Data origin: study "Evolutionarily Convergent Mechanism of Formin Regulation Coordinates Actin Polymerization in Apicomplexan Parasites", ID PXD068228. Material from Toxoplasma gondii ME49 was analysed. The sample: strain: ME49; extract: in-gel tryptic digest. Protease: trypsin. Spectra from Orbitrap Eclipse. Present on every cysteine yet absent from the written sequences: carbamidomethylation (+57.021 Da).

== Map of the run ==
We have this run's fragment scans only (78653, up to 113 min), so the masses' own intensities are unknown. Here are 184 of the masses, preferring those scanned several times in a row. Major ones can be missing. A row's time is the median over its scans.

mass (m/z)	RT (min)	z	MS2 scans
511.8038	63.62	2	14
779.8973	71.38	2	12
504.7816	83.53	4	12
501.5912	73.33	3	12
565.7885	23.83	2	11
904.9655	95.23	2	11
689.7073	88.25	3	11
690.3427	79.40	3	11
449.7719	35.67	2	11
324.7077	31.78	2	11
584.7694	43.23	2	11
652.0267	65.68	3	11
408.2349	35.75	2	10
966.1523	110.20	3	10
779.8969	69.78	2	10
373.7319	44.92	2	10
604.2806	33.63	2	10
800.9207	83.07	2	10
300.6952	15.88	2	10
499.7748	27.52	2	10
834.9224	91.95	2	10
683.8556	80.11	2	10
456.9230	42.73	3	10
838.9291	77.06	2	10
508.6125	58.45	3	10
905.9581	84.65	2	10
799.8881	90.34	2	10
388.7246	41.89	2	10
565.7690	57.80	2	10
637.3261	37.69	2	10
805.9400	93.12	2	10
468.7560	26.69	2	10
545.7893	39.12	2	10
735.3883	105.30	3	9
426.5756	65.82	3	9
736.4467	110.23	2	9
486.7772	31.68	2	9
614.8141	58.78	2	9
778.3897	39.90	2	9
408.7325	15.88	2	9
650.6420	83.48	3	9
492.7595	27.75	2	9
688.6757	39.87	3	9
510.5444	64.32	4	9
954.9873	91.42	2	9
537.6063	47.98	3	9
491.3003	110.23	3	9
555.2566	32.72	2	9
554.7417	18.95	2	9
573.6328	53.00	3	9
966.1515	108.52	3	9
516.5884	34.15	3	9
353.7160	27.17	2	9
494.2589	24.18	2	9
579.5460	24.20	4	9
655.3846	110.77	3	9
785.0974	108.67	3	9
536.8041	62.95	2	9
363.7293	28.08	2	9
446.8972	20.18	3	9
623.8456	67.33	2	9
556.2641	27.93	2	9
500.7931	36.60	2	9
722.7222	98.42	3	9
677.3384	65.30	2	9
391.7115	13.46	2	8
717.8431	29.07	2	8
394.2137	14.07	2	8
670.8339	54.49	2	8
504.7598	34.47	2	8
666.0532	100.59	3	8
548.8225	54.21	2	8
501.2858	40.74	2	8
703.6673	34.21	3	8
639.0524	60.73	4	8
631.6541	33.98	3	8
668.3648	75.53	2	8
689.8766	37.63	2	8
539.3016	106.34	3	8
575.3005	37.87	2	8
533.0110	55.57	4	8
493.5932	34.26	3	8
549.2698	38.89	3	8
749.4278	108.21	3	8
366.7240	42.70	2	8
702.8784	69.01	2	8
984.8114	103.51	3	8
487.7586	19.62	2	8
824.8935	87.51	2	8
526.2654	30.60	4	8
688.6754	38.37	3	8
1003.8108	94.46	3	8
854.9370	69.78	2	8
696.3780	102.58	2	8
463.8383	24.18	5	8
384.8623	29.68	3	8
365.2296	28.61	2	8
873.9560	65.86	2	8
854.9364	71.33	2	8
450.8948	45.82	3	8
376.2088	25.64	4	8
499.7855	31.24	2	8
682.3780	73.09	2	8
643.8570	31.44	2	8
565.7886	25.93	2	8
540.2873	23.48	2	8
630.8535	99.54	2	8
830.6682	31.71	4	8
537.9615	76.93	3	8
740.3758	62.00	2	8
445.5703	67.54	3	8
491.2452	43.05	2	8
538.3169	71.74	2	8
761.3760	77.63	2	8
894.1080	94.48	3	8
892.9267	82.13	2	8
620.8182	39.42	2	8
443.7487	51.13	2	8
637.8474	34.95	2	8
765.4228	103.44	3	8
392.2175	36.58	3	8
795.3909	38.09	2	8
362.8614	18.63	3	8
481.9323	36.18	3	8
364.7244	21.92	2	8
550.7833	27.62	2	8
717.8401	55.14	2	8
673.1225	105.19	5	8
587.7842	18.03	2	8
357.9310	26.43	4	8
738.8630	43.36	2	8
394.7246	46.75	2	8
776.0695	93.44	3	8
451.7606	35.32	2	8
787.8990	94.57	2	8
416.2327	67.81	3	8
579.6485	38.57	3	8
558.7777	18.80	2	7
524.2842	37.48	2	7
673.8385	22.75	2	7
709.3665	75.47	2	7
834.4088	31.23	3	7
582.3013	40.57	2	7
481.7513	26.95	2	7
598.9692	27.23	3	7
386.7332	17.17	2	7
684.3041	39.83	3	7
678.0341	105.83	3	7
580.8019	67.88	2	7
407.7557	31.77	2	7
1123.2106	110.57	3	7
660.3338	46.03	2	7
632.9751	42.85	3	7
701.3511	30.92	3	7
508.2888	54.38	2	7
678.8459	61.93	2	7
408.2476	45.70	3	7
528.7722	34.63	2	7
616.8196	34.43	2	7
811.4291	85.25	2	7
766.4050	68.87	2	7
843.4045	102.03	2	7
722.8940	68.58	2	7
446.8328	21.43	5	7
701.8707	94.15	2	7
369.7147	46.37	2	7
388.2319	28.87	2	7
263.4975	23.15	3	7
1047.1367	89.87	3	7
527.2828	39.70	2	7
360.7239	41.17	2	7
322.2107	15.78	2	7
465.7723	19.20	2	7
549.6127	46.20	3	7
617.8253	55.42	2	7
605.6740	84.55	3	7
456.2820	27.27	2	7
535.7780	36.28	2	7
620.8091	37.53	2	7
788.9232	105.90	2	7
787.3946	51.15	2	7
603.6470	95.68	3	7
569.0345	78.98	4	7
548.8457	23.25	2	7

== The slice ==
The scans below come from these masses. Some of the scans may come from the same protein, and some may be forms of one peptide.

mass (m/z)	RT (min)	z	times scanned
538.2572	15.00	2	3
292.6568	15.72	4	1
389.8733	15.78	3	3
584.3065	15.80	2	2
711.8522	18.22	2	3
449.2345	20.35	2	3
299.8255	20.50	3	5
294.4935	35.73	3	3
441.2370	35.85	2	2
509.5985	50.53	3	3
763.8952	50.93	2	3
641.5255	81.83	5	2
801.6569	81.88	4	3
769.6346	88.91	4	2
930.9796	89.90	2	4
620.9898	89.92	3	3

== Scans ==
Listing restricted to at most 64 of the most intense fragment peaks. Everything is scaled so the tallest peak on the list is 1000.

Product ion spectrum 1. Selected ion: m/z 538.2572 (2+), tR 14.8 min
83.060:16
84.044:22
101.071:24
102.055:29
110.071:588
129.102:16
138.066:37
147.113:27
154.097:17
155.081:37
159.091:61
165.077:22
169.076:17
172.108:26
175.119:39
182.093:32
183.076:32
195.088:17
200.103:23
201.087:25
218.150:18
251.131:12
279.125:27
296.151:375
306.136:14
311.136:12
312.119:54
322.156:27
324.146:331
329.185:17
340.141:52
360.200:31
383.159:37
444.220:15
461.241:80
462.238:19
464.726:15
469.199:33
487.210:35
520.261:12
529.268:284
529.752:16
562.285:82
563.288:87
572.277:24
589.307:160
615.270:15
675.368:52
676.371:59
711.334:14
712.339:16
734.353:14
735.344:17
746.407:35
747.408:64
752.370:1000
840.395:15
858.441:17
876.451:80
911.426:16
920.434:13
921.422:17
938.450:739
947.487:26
Proposed sequence: HWYQTGGAR (prob. 0.99)
Protein: Rhoptry neck protein 2 (RON2, B6KV60)
Peak labels:
- y7, 752.370
- y8, 938.450
- H immonium, 110.071
- a2, 296.151
- b2, 324.146
- y6, 589.307
- W immonium, 159.091
- y1, 175.119
- b3, 487.210
- b3-H2O, 469.199
- y4, 360.200
- Q immonium, 101.071
- y6-NH3, 572.277
- Q-NH3 immonium, 84.044
- y8-NH3, 921.422
- y7-NH3, 735.344
- b4, 615.270
- y5-NH3, 444.220
- b2-H2O, 306.136
- y7-H2O, 734.353
- y8-H2O, 920.434

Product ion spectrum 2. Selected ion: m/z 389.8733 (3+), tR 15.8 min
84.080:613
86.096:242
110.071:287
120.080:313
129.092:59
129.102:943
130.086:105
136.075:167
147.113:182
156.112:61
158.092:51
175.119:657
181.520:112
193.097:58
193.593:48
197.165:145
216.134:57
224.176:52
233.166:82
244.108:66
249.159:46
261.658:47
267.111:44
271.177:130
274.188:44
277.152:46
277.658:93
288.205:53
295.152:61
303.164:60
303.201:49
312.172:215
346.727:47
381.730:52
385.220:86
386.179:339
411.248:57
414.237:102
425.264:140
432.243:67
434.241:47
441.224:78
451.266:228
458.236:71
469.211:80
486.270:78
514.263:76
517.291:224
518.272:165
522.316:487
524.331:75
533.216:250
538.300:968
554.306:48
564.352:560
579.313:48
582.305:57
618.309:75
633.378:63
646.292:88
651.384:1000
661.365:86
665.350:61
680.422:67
Proposed sequence: NRDM[+15.9949]LPLHR (prob. 0.99)
Protein: Rhoptry neck protein 2 (RON2, B6KV60)
Peak labels:
- y1, 175.119
- y4, 522.316
- b3, 386.179
- H immonium, 110.071
- b4, 533.216
- L/I immonium, 86.096
- y2, 312.172
- y8-H2O(2+), 518.272
- y3, 425.264
- b5, 646.292
- y2-NH3, 295.152
- y1-NH3, 158.092
- b3(2+), 193.593
- y4(2+), 261.658
- b4(2+), 267.111

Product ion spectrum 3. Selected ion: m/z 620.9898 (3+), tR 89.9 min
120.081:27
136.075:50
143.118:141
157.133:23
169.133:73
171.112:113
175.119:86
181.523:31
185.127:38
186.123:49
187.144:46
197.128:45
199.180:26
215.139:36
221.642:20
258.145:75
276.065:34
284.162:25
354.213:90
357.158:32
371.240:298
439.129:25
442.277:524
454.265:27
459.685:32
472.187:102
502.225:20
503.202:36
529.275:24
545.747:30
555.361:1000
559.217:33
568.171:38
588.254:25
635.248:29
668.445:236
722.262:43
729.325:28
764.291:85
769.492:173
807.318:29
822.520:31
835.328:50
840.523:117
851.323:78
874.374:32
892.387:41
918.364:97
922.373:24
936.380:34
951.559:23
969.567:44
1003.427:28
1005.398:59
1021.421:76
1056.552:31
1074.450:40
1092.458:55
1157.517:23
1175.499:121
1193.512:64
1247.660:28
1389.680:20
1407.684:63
Proposed sequence: GLSPVCDYEATILAPVR (prob. 0.99)
Protein: Rhoptry neck protein 2 (RON2, B6KV60)
Peak labels:
- y5, 555.361
- y4, 442.277
- y3, 371.240
- y6, 668.445
- y7, 769.492
- a2, 143.118
- b11-H2O, 1175.499
- y8, 840.523
- b2, 171.112
- internal PVCD, 472.187
- y3-NH3, 354.213
- y1, 175.119
- internal PVCDYE, 764.291
- b9, 1021.421
- b3, 258.145
- internal PV-CO, 169.133
- b11, 1193.512
- y12, 1407.684
- b10, 1092.458
- Y immonium, 136.075
- y3(2+), 186.123
- internal TI-CO, 187.144
- internal PV, 197.128
- y9, 969.567
- b8, 892.387
- b10-H2O, 1074.450
- internal LA, 185.127
- internal CDYE, 568.171
- internal TI, 215.139
- internal CD, 276.065
- internal PVC, 357.158
- b8-H2O, 874.374
- y8-H2O, 822.520
- internal PVCDY, 635.248
- b9-H2O, 1003.427
- b7, 729.325
- y11, 1247.660
- b5, 454.265
- internal SPV, 284.162
- internal CDY, 439.129
- internal LA-CO, 157.133
- y9-H2O, 951.559
- y12-H2O, 1389.680
- y4(2+), 221.642

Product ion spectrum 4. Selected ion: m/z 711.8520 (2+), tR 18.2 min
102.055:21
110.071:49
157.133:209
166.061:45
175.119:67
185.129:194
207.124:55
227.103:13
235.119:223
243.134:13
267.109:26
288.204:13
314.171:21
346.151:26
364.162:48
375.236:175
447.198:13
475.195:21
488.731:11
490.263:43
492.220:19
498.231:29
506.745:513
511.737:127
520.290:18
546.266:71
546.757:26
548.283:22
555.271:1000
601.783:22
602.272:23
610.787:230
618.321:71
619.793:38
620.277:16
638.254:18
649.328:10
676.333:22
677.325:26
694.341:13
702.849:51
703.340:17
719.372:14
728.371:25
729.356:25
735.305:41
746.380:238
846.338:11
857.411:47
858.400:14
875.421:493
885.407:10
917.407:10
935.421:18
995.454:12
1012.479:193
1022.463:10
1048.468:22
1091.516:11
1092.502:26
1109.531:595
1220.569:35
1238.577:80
Proposed sequence: ALEPHEQQDSLR (prob. 0.99)
Protein: Rhoptry neck protein 2 (RON2, B6KV60)
Peak labels:
- y9(2+), 555.271
- y9, 1109.531
- y8(2+), 506.745
- y7, 875.421
- y6, 746.380
- y10-H2O(2+), 610.787
- internal PH, 235.119
- a2, 157.133
- b2, 185.129
- y8, 1012.479
- y3, 375.236
- y10, 1238.577
- y5, 618.321
- y9-H2O(2+), 546.266
- y1, 175.119
- internal PH-CO, 207.124
- precursor-H2O(2+), 702.849
- H immonium, 110.071
- internal EPH, 364.162
- y7-H2O, 857.411
- y4, 490.263
- internal PHEQQD, 735.305
- y10(2+), 619.793
- y10-H2O, 1220.569
- y8-NH3(2+), 498.231
- internal HE, 267.109
- internal EPH-H2O, 346.151
- y9-NH3, 1092.502
- y9-NH3(2+), 546.757
- b6, 677.325
- y6-NH3, 729.356
- y6-H2O, 728.371
- b9, 1048.468
- b5, 548.283
- y11(2+), 676.333
- b3, 314.171
- E immonium, 102.055
- internal PHEQ, 492.220
- a5, 520.290
- precursor-NH3(2+), 703.340
- internal PHEQQ, 620.277
- y7-NH3, 858.400
- internal LE, 243.134
- internal EP, 227.103
- y2, 288.204
- y8-NH3, 995.454
- y9-H2O, 1091.516
- a6, 649.328

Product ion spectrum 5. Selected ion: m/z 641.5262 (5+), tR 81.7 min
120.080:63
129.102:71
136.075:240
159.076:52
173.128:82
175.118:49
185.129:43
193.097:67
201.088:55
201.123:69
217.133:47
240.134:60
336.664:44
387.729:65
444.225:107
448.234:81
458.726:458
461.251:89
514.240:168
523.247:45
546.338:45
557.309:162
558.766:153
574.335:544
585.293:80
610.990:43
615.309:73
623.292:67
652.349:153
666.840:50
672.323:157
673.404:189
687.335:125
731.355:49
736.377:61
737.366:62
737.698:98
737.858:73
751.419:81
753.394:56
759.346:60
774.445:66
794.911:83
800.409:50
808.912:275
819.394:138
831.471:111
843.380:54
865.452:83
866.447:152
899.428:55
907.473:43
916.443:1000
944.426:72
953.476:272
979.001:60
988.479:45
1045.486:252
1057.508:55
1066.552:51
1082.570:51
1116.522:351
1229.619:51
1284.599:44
Proposed sequence: KAFNLVTGYGSGHVGQITGSIAEPFSHSWR (prob. 0.99)
Protein: Rhoptry neck protein 2 (RON2, B6KV60)
Peak labels:
- y7, 916.443
- b5, 574.335
- y7(2+), 458.726
- y9, 1116.522
- b16(2+), 808.912
- y8, 1045.486
- Y immonium, 136.075
- b6, 673.404
- y8-H2O(2+), 514.240
- b5-NH3, 557.309
- y5, 672.323
- y9(2+), 558.766
- y6, 819.394
- y12(2+), 687.335
- b8, 831.471
- b4-NH3, 444.225
- y21(3+) isotope, 737.698
- b4, 461.251
- b17(2+), 865.452
- internal VT-CO, 173.128
- y3, 448.234
- y4, 585.293
- y13(2+), 737.858
- y10(2+), 615.309
- internal VT, 201.123
- b7, 774.445
- b7(2+), 387.729
- F immonium, 120.080
- y21(3+), 737.366
- b15-NH3(2+), 736.377
- b20-H2O(2+), 979.001
- internal AE, 201.088
- internal TG, 159.076
- y10, 1229.619
- b13(2+), 666.840
- b16-NH3(2+), 800.409
- y1, 175.118
- a5, 546.338
- y8(2+), 523.247
- y5(2+), 336.664
- b18-NH3(2+), 907.473
- internal IA, 185.129
- b18(3+), 610.990

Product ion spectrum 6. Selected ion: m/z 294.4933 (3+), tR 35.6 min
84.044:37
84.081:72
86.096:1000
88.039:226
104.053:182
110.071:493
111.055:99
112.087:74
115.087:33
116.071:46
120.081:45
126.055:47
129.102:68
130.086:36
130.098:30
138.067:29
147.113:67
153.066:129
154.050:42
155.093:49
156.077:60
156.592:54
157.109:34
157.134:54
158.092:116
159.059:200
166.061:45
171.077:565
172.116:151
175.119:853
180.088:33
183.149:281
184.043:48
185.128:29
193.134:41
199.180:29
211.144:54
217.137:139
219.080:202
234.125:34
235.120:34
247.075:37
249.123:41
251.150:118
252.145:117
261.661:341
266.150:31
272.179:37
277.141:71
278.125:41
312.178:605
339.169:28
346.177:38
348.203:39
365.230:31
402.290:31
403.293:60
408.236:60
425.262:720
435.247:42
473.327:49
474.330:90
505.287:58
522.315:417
Against scan 2, the neutral mass is about 286.14 Da lighter. The peaks in common include scan 2's y1, y2, y3, y4 and y4(2+). Moved by the same mass: scan 2's b4 to 247.075 (b2 here).
Proposed sequence: DMLPLHR (prob. 0.99)
Protein: Rhoptry neck protein 2 (RON2, B6KV60)
Peak labels:
- L/I immonium, 86.096
- y1, 175.119
- y3, 425.262
- y2, 312.178
- H immonium, 110.071
- y4, 522.315
- y4(2+), 261.661
- internal LP-CO, 183.149
- a1, 88.039
- a2, 219.080
- M immonium, 104.053
- internal LH, 251.150
- y1-NH3, 158.092
- R-NH3 immonium, 112.087
- y3-NH3, 408.236
- y4-NH3, 505.287
- internal LP, 211.144
- y2(2+), 156.592
- internal PLH, 348.203
- b2, 247.075
- y1-H2O, 157.109

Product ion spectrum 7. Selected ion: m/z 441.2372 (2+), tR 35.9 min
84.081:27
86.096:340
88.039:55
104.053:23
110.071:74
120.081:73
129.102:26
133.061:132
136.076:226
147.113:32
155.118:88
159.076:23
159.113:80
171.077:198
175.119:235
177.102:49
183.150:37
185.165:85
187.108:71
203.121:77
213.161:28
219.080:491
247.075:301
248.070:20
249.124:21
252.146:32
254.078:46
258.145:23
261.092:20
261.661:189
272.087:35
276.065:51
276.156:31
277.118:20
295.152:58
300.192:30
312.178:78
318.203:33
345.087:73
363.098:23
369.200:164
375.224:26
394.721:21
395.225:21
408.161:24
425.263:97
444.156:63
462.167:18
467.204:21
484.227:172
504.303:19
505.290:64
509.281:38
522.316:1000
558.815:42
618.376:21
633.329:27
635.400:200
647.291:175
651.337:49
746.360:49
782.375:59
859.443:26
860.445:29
Same neutral mass as scan 6, at another charge and at about the same time. Recurring here: that scan's b2, y1, y2, y3, y4 and y4(2+).
Proposed sequence: DMLPLHR (prob. 0.99)
Protein: Rhoptry neck protein 2 (RON2, B6KV60)
Peak labels:
- y4, 522.316
- a2, 219.080
- L/I immonium, 86.096
- b2, 247.075
- y1, 175.119
- y5, 635.400
- y4(2+), 261.661
- y3, 425.263
- y2, 312.178
- H immonium, 110.071
- y4-NH3, 505.290
- y2-NH3, 295.152
- a1, 88.039
- y5(2+), 318.203
- M immonium, 104.053
- y5-NH3, 618.376
- y4-H2O, 504.303

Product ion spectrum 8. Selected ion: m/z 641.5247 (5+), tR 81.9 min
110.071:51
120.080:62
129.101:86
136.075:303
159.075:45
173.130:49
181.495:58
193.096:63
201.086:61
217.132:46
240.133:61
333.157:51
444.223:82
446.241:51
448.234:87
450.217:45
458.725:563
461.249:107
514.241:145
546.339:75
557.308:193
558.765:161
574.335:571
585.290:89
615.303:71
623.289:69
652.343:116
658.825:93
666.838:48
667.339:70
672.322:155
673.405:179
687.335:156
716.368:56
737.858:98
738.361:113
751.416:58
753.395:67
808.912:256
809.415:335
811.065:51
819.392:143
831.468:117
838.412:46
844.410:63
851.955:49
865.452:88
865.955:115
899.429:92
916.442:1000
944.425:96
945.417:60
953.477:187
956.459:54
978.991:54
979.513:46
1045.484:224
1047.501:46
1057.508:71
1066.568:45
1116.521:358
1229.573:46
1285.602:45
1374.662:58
Same precursor as scan 5 and at about the same time. Shared peaks include scan 5's y7, y7(2+), y8, y9, y9(2+), y10(2+), y12(2+) and y13(2+).
Proposed sequence: KAFNLVTGYGSGHVGQITGSIAEPFSHSWR (prob. 0.99)
Protein: Rhoptry neck protein 2 (RON2, B6KV60)
Peak labels:
- y7, 916.442
- b5, 574.335
- y7(2+), 458.725
- y9, 1116.521
- b16(2+) isotope, 809.415
- Y immonium, 136.075
- b16(2+), 808.912
- y8, 1045.484
- b5-NH3, 557.308
- b6, 673.405
- y9(2+), 558.765
- y12(2+), 687.335
- y5, 672.322
- y8-H2O(2+), 514.241
- y6, 819.392
- b8, 831.468
- b17(2+) isotope, 865.955
- y13(2+) isotope, 738.361
- b4, 461.249
- y13(2+), 737.858
- y11(2+), 658.825
- y7-NH3, 899.429
- y4, 585.290
- b17(2+), 865.452
- y3, 448.234
- b4-NH3, 444.223
- a5, 546.339
- y10(2+), 615.303
- b13(2+) isotope, 667.339
- y24(3+), 844.410
- F immonium, 120.080
- internal AE, 201.086
- b14(2+), 716.368
- b20-H2O(2+), 978.991
- internal AFN, 333.157
- H immonium, 110.071
- internal AFNL, 446.241
- b13(2+), 666.838
- y7-NH3(2+), 450.217
- internal TG, 159.075

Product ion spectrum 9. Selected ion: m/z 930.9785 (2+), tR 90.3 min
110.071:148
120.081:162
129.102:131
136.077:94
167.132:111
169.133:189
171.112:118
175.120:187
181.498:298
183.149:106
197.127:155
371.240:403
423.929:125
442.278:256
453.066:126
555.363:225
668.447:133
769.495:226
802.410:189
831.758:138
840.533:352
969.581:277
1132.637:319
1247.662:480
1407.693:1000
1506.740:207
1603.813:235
Same neutral mass as scan 3, in a different charge state and at about the same time. Recurring here: that scan's y4, y5, y6, y7, y8, y9, y11 and y12.
Proposed sequence: GLSPVCDYEATILAPVR (prob. 0.99)
Protein: Rhoptry neck protein 2 (RON2, B6KV60)
Peak labels:
- y12, 1407.693
- y11, 1247.662
- y3, 371.240
- y8, 840.533
- y10, 1132.637
- y9, 969.581
- y4, 442.278
- y14, 1603.813
- y7, 769.495
- y5, 555.363
- internal PV-CO, 169.133
- y14(2+), 802.410
- y1, 175.120
- internal PV, 197.127
- y6, 668.447
- b2, 171.112
- Y immonium, 136.077

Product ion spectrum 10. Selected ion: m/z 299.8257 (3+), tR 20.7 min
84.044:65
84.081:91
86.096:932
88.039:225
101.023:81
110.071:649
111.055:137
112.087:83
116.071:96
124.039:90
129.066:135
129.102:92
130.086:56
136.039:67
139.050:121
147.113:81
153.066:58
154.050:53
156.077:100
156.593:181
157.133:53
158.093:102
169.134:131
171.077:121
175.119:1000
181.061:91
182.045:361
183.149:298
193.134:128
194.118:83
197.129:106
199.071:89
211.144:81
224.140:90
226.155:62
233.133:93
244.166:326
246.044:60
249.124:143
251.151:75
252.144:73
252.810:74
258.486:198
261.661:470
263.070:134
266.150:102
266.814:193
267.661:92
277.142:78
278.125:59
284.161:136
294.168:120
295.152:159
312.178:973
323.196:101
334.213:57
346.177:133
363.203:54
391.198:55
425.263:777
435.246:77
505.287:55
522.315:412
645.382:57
Relative to scan 7, the neutral mass is about 16.00 Da heavier. The peaks in common include that scan's y1, y2, y3, y4 and y4(2+). Moved by the same mass: scan 7's b2 to 263.070.
Proposed sequence: DM[+15.9949]LPLHR (prob. 0.99)
Protein: Rhoptry neck protein 2 (RON2, B6KV60)
Peak labels:
- y1, 175.119
- y2, 312.178
- L/I immonium, 86.096
- y3, 425.263
- H immonium, 110.071
- y4(2+), 261.661
- y4, 522.315
- internal LP-CO, 183.149
- a1, 88.039
- y2(2+), 156.593
- y2-NH3, 295.152
- b2, 263.070
- y2-H2O, 294.168
- y1-NH3, 158.093
- b2-CH4SO, 199.071
- R-NH3 immonium, 112.087
- internal LP, 211.144
- internal LH, 251.151
- y4-NH3, 505.287

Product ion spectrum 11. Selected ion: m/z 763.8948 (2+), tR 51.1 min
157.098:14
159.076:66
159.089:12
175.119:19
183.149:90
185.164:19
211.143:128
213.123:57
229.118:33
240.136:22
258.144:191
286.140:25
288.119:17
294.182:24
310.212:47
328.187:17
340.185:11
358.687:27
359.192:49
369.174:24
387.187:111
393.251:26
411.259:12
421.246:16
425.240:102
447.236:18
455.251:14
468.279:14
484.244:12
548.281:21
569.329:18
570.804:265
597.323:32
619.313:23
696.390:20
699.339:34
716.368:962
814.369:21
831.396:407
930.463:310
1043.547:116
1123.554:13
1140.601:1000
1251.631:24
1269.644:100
Proposed sequence: TGVEPLVDPATNSAR (prob. 0.99)
Protein: Rhoptry neck protein 2 (RON2, B6KV60)
Peak labels:
- y11, 1140.601
- y7, 716.368
- y8, 831.396
- y9, 930.463
- y11(2+), 570.804
- b3, 258.144
- internal PL, 211.143
- y10, 1043.547
- b4, 387.187
- internal PLVD, 425.240
- y12, 1269.644
- internal PL-CO, 183.149
- b2, 159.076
- a4, 359.192
- internal PLV, 310.212
- y7-NH3, 699.339
- internal VE, 229.118
- b6, 597.323
- y7(2+), 358.687
- internal GVE, 286.140
- b4-H2O, 369.174
- y12-H2O, 1251.631
- y6, 619.313
- b3-H2O, 240.136
- y8-NH3, 814.369
- y5, 548.281
- b7, 696.390
- y1, 175.119
- a6, 569.329
- internal LVD, 328.187
- internal GV, 157.098
- b5, 484.244
- internal EPL, 340.185

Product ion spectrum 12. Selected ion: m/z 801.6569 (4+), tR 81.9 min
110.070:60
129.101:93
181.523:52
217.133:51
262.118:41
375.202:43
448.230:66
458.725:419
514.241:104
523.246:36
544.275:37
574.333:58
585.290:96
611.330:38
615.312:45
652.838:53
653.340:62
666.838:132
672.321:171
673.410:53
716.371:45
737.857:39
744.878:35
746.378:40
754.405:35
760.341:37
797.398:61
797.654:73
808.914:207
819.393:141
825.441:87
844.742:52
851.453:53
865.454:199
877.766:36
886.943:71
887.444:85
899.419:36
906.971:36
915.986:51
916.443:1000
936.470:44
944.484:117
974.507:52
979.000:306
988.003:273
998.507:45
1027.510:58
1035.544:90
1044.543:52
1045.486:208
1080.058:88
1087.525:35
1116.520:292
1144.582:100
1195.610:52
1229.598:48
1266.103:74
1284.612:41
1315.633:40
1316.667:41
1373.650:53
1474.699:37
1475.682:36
The same neutral mass as scan 5, at another charge and at about the same time. Recurring here: that scan's y7, y7(2+), y8, y8(2+), y9, y10, y10(2+) and y13(2+).
Proposed sequence: KAFNLVTGYGSGHVGQITGSIAEPFSHSWR (prob. 0.99)
Protein: Rhoptry neck protein 2 (RON2, B6KV60)
Peak labels:
- y7, 916.443
- y7(2+), 458.725
- b20-H2O(2+), 979.000
- y9, 1116.520
- b20(2+), 988.003
- y8, 1045.486
- b16(2+), 808.914
- b17(2+), 865.454
- y5, 672.321
- y6, 819.393
- b13(2+), 666.838
- b19(2+), 944.484
- y8-H2O(2+), 514.241
- b23(2+), 1144.582
- y4, 585.290
- b21-H2O(2+), 1035.544
- b22(2+), 1080.058
- y16(2+) isotope, 887.444
- y24(2+), 1266.103
- precursor-NH3(4+) isotope, 797.654
- y16(2+), 886.943
- y3, 448.230
- precursor-NH3(4+), 797.398
- H immonium, 110.070
- b5, 574.333
- y12, 1373.650
- b6, 673.410
- b21(2+), 1044.543
- b12, 1195.610
- b18(2+), 915.986
- y10, 1229.598
- b14(2+), 716.371
- y10(2+), 615.312
- y17(2+), 936.470
- internal FNL, 375.202
- internal FN, 262.118
- y25(2+), 1315.633
- y13(2+), 737.857
- y13, 1474.699
- y8(2+), 523.246
- b18-H2O(2+), 906.971
- y7-NH3, 899.419
- b15(2+), 744.878

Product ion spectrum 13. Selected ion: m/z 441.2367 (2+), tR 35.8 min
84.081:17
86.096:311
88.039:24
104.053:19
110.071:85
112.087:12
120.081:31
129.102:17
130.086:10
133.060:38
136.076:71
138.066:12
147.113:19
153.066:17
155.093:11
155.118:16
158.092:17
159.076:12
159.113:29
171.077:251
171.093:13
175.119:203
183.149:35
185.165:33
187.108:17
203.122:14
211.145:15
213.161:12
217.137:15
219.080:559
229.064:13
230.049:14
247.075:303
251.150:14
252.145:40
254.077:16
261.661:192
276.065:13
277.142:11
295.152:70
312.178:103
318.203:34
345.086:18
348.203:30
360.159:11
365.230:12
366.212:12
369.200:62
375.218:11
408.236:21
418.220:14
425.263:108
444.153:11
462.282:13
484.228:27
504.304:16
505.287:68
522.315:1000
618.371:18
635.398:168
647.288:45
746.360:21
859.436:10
Same neutral mass as scan 6, at another charge and at about the same time. Recurring here: that scan's b2, y1, y2, y3, y4 and y4(2+).
Proposed sequence: DMLPLHR (prob. 0.99)
Protein: Rhoptry neck protein 2 (RON2, B6KV60)
Peak labels:
- y4, 522.315
- a2, 219.080
- L/I immonium, 86.096
- b2, 247.075
- y1, 175.119
- y4(2+), 261.661
- y5, 635.398
- y3, 425.263
- y2, 312.178
- H immonium, 110.071
- y2-NH3, 295.152
- y4-NH3, 505.287
- internal LP-CO, 183.149
- y5(2+), 318.203
- internal PLH, 348.203
- a1, 88.039
- y3-NH3, 408.236
- M immonium, 104.053
- y5-NH3, 618.371
- y1-NH3, 158.092
- y4-H2O, 504.304
- internal LP, 211.145
- internal LH, 251.150
- b2-H2O, 229.064
- R-NH3 immonium, 112.087
- b3, 360.159

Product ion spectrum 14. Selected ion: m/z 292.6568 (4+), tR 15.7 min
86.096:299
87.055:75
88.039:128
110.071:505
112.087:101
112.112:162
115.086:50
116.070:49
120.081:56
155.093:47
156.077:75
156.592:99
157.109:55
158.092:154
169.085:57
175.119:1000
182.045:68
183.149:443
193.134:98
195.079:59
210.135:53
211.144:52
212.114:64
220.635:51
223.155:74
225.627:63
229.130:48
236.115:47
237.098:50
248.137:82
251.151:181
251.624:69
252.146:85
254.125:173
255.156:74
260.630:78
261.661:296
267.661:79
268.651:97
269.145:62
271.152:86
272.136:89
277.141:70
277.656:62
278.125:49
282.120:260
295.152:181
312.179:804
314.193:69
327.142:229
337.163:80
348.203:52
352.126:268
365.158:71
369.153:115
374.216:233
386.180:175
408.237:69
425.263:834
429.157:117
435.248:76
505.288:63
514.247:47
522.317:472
The same neutral mass as scan 2, in a different charge state and at about the same time. Shared peaks include scan 2's b3, y1, y2, y3, y4 and y4(2+).
Proposed sequence: NRDM[+15.9949]LPLHR (prob. 0.99)
Protein: Rhoptry neck protein 2 (RON2, B6KV60)
Peak labels:
- y1, 175.119
- y3, 425.263
- y2, 312.179
- H immonium, 110.071
- y4, 522.317
- internal LP-CO, 183.149
- L/I immonium, 86.096
- y4(2+), 261.661
- internal LH, 251.151
- y2-NH3, 295.152
- b3, 386.180
- b2-NH3, 254.125
- y1-NH3, 158.092
- D immonium, 88.039
- b3-NH3, 369.153
- R-NH3 immonium, 112.087
- y2(2+), 156.592
- internal RD, 272.136
- b2, 271.152
- a1, 87.055
- internal LH-CO, 223.155
- y3-NH3, 408.237
- y4-NH3, 505.288
- y1-H2O, 157.109
- internal LP, 211.144
- internal PLH, 348.203

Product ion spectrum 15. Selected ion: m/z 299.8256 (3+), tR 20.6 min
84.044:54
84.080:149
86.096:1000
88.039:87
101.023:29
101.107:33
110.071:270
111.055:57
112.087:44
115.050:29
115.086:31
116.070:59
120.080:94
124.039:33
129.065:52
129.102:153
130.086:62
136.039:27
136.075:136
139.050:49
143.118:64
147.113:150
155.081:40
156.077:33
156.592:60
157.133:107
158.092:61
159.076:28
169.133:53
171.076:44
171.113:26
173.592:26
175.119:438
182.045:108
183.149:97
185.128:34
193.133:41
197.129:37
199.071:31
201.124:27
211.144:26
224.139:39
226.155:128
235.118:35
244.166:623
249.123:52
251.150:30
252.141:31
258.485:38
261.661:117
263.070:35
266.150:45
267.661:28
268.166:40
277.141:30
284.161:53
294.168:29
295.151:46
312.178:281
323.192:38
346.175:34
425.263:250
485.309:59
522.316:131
Same precursor as scan 10 and at about the same time. Shared peaks include scan 10's b2, y1, y2, y2(2+), y3, y4 and y4(2+).
Proposed sequence: DM[+15.9949]LPLHR (prob. 0.99)
Protein: Rhoptry neck protein 2 (RON2, B6KV60)
Peak labels:
- L/I immonium, 86.096
- y1, 175.119
- y2, 312.178
- H immonium, 110.071
- y3, 425.263
- y4, 522.316
- y4(2+), 261.661
- internal LP-CO, 183.149
- a1, 88.039
- y1-NH3, 158.092
- y2(2+), 156.592
- y2-NH3, 295.151
- R-NH3 immonium, 112.087
- b2, 263.070
- b2-CH4SO, 199.071
- internal LH, 251.150
- y2-H2O, 294.168
- internal LP, 211.144

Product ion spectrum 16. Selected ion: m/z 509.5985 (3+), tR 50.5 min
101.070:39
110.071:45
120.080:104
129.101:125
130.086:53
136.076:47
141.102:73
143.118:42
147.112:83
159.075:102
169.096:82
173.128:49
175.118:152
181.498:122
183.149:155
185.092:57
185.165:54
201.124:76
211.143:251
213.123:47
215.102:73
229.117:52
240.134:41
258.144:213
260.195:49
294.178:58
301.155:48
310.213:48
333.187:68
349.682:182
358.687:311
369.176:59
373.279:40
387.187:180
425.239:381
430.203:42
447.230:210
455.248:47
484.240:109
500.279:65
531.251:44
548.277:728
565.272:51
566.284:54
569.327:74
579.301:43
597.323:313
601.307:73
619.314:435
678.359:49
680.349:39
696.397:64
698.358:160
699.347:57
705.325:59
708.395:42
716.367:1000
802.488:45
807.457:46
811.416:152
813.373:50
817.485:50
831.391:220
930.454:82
Same neutral mass as scan 11, at another charge. Recurring here: that scan's b7, y1, y5, y6, y7, y7(2+), y8 and y9.
Proposed sequence: TGVEPLVDPATNSAR (prob. 0.99)
Protein: Rhoptry neck protein 2 (RON2, B6KV60)
Peak labels:
- y7, 716.367
- y5, 548.277
- y6, 619.314
- internal PLVD, 425.239
- b6, 597.323
- y7(2+), 358.687
- internal PL, 211.143
- y8, 831.391
- b3, 258.144
- y4, 447.230
- y7-H2O(2+), 349.682
- b4, 387.187
- y7-H2O, 698.358
- internal PL-CO, 183.149
- y1, 175.118
- b8, 811.416
- b5, 484.240
- b2, 159.075
- internal PA, 169.096
- y9, 930.454
- internal VE-CO, 201.124
- a6, 569.327
- internal PA-CO, 141.102
- internal VD, 215.102
- y6-H2O, 601.307
- y3, 333.187
- b7, 696.397
- b4-H2O, 369.176
- internal VE, 229.117
- internal PLV, 310.213
- y6-H2O(2+), 301.155
- y5-NH3, 531.251
- y4-NH3, 430.203
- b3-H2O, 240.134

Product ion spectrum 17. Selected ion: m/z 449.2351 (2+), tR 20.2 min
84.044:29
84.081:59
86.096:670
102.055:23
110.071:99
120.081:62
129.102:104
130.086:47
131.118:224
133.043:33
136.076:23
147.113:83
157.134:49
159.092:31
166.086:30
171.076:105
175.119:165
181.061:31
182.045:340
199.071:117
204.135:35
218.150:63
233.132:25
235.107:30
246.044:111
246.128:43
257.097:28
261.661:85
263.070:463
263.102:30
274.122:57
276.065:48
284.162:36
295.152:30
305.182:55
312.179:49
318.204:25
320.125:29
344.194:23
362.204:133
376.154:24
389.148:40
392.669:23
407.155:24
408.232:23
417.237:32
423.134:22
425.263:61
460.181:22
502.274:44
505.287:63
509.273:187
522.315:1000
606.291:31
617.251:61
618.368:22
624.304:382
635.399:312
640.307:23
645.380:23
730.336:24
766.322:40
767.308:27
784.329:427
Same neutral mass as scan 10, at another charge. Shared peaks include that scan's b2, y1, y2, y3, y4 and y4(2+).
Proposed sequence: DM[+15.9949]LPLHR (prob. 0.99)
Protein: Rhoptry neck protein 2 (RON2, B6KV60)
Peak labels:
- y4, 522.315
- L/I immonium, 86.096
- b2, 263.070
- y5, 635.399
- y1, 175.119
- b2-CH4SO, 199.071
- H immonium, 110.071
- y4(2+), 261.661
- y4-NH3, 505.287
- y3, 425.263
- y2, 312.179
- precursor-CH4SO(2+), 417.237
- y2-NH3, 295.152
- y5(2+), 318.204
- b3, 376.154
- y3-NH3, 408.232
- y5-NH3, 618.368
Apparently also in the isolation window: LCDFGSAK, 2+, precursor 449.21. Ions: y1 147.113, y2 218.150, b2 274.122, y3 305.182, y4 362.204, b3 389.148, y5 509.273, y6 624.304, y7 784.329

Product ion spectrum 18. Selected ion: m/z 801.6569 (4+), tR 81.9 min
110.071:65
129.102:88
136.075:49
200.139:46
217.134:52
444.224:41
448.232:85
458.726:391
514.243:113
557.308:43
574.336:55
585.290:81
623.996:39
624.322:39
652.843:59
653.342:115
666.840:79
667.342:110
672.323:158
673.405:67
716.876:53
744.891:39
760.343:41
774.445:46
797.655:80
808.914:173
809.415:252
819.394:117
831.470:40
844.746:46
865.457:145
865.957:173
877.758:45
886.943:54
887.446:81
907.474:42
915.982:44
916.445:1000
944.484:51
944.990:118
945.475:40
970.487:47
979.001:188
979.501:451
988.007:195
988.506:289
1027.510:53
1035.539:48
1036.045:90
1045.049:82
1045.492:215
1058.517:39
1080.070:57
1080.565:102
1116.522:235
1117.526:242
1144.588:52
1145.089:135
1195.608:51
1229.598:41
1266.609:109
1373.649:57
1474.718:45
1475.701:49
Same precursor as scan 12 and at about the same time. The peaks in common include that scan's y7, y7(2+), y8, y9, y10, y12, y13 and y16(2+).
Proposed sequence: KAFNLVTGYGSGHVGQITGSIAEPFSHSWR (prob. 0.99)
Protein: Rhoptry neck protein 2 (RON2, B6KV60)
Peak labels:
- y7, 916.445
- b20-NH3(2+), 979.501
- y7(2+), 458.726
- b20(2+) isotope, 988.506
- b16(2+) isotope, 809.415
- y9 isotope, 1117.526
- y9, 1116.522
- y8, 1045.492
- b20(2+), 988.007
- b20-H2O(2+), 979.001
- b17(2+) isotope, 865.957
- b16(2+), 808.914
- y5, 672.323
- b17(2+), 865.457
- b23(2+) isotope, 1145.089
- y6, 819.394
- y8-H2O(2+), 514.243
- b13(2+) isotope, 667.342
- b22(2+) isotope, 1080.565
- b21-NH3(2+), 1036.045
- y3, 448.232
- y16(2+) isotope, 887.446
- y4, 585.290
- b13(2+), 666.840
- b6, 673.405
- H immonium, 110.071
- y12, 1373.649
- b22(2+), 1080.070
- b5, 574.336
- y16(2+), 886.943
- b23(2+), 1144.588
- b12, 1195.608
- b19(2+), 944.484
- Y immonium, 136.075
- b21-H2O(2+), 1035.539
- b7, 774.445
- b2, 200.139
- y13, 1474.718
- b18(2+), 915.982
- b5-NH3, 557.308
- b18-NH3(2+), 907.474
- b4-NH3, 444.224
- y10, 1229.598
- b8, 831.470
- b15(2+), 744.891

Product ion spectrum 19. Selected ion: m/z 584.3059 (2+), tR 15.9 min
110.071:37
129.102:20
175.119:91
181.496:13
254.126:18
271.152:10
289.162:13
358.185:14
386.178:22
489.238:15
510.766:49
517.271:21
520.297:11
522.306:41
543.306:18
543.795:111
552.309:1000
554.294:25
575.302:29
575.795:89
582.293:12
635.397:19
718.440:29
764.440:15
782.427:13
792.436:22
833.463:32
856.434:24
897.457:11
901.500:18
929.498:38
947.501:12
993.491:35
The same neutral mass as scan 14, at another charge and at about the same time. Shared peaks include scan 14's b2, b3 and y1.
Proposed sequence: NRDM[+15.9949]LPLHR (prob. 0.99)
Protein: Rhoptry neck protein 2 (RON2, B6KV60)
Peak labels:
- precursor-CH4SO(2+), 552.309
- y1, 175.119
- precursor-NH3(2+), 575.795
- b8-CH4SO, 929.498
- H immonium, 110.071
- b8, 993.491
- y7-CH4SO, 833.463
- precursor-H2O(2+), 575.302
- b7, 856.434
- b3, 386.178
- b7-CH4SO, 792.436
- y5, 635.397
- b2-NH3, 254.126
- a3, 358.185
- y6, 782.427
- y7, 897.457
- b2, 271.152

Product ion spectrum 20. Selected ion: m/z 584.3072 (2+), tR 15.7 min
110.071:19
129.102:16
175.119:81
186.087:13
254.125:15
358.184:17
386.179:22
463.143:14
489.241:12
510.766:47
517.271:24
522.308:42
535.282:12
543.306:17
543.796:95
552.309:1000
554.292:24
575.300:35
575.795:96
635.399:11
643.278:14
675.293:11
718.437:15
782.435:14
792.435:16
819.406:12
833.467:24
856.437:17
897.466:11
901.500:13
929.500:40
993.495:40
Same precursor as scan 19 and at about the same time. Shared peaks include that scan's b3, b7, b8, y1, y5, y6 and y7.
Proposed sequence: NRDM[+15.9949]LPLHR (prob. 0.99)
Protein: Rhoptry neck protein 2 (RON2, B6KV60)
Peak labels:
- precursor-CH4SO(2+), 552.309
- precursor-NH3(2+), 575.795
- y1, 175.119
- b8-CH4SO, 929.500
- b8, 993.495
- precursor-H2O(2+), 575.300
- y7-CH4SO, 833.467
- b3, 386.179
- H immonium, 110.071
- a3, 358.184
- b7, 856.437
- b7-CH4SO, 792.435
- b2-NH3, 254.125
- y6-CH4SO, 718.437
- y6, 782.435
- y7, 897.466
- y5, 635.399

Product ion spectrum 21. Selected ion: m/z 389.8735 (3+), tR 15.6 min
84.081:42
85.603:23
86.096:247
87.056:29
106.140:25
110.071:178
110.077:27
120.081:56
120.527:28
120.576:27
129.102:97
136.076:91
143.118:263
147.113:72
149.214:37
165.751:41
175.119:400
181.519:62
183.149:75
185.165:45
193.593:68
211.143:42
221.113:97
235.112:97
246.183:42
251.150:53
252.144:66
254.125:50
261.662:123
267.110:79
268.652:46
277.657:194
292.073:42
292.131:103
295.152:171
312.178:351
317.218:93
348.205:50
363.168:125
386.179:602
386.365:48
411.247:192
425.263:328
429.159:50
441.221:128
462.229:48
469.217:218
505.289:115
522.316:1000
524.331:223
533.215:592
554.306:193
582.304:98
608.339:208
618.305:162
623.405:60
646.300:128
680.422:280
The same neutral mass as scan 14, in a different charge state and at about the same time. Shared peaks include scan 14's b3, y1, y2, y3, y4 and y4(2+).
Proposed sequence: NRDM[+15.9949]LPLHR (prob. 0.99)
Protein: Rhoptry neck protein 2 (RON2, B6KV60)
Peak labels:
- y4, 522.316
- b3, 386.179
- b4, 533.215
- y1, 175.119
- y2, 312.178
- y3, 425.263
- L/I immonium, 86.096
- b4-CH4SO, 469.217
- H immonium, 110.071
- y2-NH3, 295.152
- a5, 618.305
- b5, 646.300
- y4(2+), 261.662
- y4-NH3, 505.289
- b5-CH4SO, 582.304
- b4(2+), 267.110
- internal LP-CO, 183.149
- b3(2+), 193.593
- internal LH, 251.150
- b2-NH3, 254.125
- internal PLH, 348.205
- internal LP, 211.143
- a1, 87.056

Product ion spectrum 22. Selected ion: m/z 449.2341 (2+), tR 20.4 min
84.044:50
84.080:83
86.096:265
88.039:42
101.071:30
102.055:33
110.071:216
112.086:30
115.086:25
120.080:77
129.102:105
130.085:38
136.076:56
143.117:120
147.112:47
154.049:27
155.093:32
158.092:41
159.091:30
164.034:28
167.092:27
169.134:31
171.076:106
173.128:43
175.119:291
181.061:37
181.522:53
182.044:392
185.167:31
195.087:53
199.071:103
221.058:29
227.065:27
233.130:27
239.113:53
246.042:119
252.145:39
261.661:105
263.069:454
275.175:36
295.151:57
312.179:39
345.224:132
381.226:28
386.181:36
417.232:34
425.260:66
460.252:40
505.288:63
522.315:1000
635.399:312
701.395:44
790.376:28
Same neutral mass as scan 15, at another charge and at about the same time. Recurring here: that scan's b2, y1, y2, y3, y4 and y4(2+).
Proposed sequence: DM[+15.9949]LPLHR (prob. 0.99)
Protein: Rhoptry neck protein 2 (RON2, B6KV60)
Peak labels:
- y4, 522.315
- b2, 263.069
- y5, 635.399
- y1, 175.119
- L/I immonium, 86.096
- H immonium, 110.071
- y4(2+), 261.661
- b2-CH4SO, 199.071
- y3, 425.260
- y4-NH3, 505.288
- y2-NH3, 295.151
- a1, 88.039
- y1-NH3, 158.092
- y2, 312.179
- precursor-CH4SO(2+), 417.232
- R-NH3 immonium, 112.086

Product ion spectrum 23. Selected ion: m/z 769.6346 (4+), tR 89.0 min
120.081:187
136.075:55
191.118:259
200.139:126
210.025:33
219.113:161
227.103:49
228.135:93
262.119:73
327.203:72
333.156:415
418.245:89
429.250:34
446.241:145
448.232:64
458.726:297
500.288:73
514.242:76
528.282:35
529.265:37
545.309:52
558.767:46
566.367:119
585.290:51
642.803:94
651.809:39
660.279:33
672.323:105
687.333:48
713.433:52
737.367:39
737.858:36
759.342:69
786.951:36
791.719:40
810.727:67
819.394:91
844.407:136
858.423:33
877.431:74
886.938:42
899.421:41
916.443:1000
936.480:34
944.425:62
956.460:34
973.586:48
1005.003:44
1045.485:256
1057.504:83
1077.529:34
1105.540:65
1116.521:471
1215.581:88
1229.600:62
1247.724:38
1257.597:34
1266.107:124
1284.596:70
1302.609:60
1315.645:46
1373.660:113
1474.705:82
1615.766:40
Against scan 8, this peptide measures about 128.08 Da lighter. Shared peaks include that scan's y7, y7(2+), y8, y9, y9(2+), y12(2+), y13(2+) and y24(3+).
Proposed sequence: AFNLVTGYGSGHVGQITGSIAEPFSHSWR (prob. 0.99)
Protein: Rhoptry neck protein 2 (RON2, B6KV60)
Peak labels:
- y7, 916.443
- y9, 1116.521
- b3, 333.156
- y7(2+), 458.726
- a2, 191.118
- y8, 1045.485
- F immonium, 120.081
- b2, 219.113
- b4, 446.241
- y24(3+), 844.407
- internal NL-CO, 200.139
- y24(2+), 1266.107
- y12, 1373.660
- y5, 672.323
- internal NL, 228.135
- y6, 819.394
- a4, 418.245
- y23(2+), 1215.581
- y13, 1474.705
- y8-H2O(2+), 514.242
- y25(3+), 877.431
- internal FN, 262.119
- internal NLV, 327.203
- y23(3+), 810.727
- y21(2+), 1105.540
- y3, 448.232
- y10, 1229.600
- Y immonium, 136.075
- b5, 545.309
- y4, 585.290
- internal EP, 227.103
- y12(2+), 687.333
- y25(2+), 1315.645
- y9(2+), 558.767
- y18(2+), 1005.003
- y16(2+), 886.938
- y7-NH3, 899.421
- y22(3+), 791.719
- y21(3+), 737.367
- y13(2+), 737.858
- b5-NH3, 528.282
- y17(2+), 936.480
- y24-NH3(2+), 1257.597
- y15(2+), 858.423

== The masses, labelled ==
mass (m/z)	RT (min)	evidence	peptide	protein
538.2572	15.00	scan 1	HWYQTGGAR	RON2
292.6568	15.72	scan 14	NRDM[+15.9949]LPLHR	RON2
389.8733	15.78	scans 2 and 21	NRDM[+15.9949]LPLHR	RON2
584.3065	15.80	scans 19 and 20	NRDM[+15.9949]LPLHR	RON2
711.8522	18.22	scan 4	ALEPHEQQDSLR	RON2
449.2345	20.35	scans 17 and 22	DM[+15.9949]LPLHR	RON2
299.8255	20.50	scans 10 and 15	DM[+15.9949]LPLHR	RON2
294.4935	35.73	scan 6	DMLPLHR	RON2
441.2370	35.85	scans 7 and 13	DMLPLHR	RON2
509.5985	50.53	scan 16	TGVEPLVDPATNSAR	RON2
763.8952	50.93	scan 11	TGVEPLVDPATNSAR	RON2
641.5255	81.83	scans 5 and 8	KAFNLVTGYGSGHVGQITGSIAEPFSHSWR	RON2
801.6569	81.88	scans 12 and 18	KAFNLVTGYGSGHVGQITGSIAEPFSHSWR	RON2
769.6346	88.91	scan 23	AFNLVTGYGSGHVGQITGSIAEPFSHSWR	RON2
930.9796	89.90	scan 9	GLSPVCDYEATILAPVR	RON2
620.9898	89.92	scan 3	GLSPVCDYEATILAPVR	RON2

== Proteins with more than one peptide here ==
- Scans 1, 2, 3, 4, 5, 6, 7, 8, 9, 10, 11, 12, 13, 14, 15, 16, 17, 18, 19, 20, 21, 22 and 23: 8 peptides of Rhoptry neck protein 2 (RON2, B6KV60). These scans cover residues 468-476, 480-488, 517-531, 539-567 and 570-599 of its 1479 residues.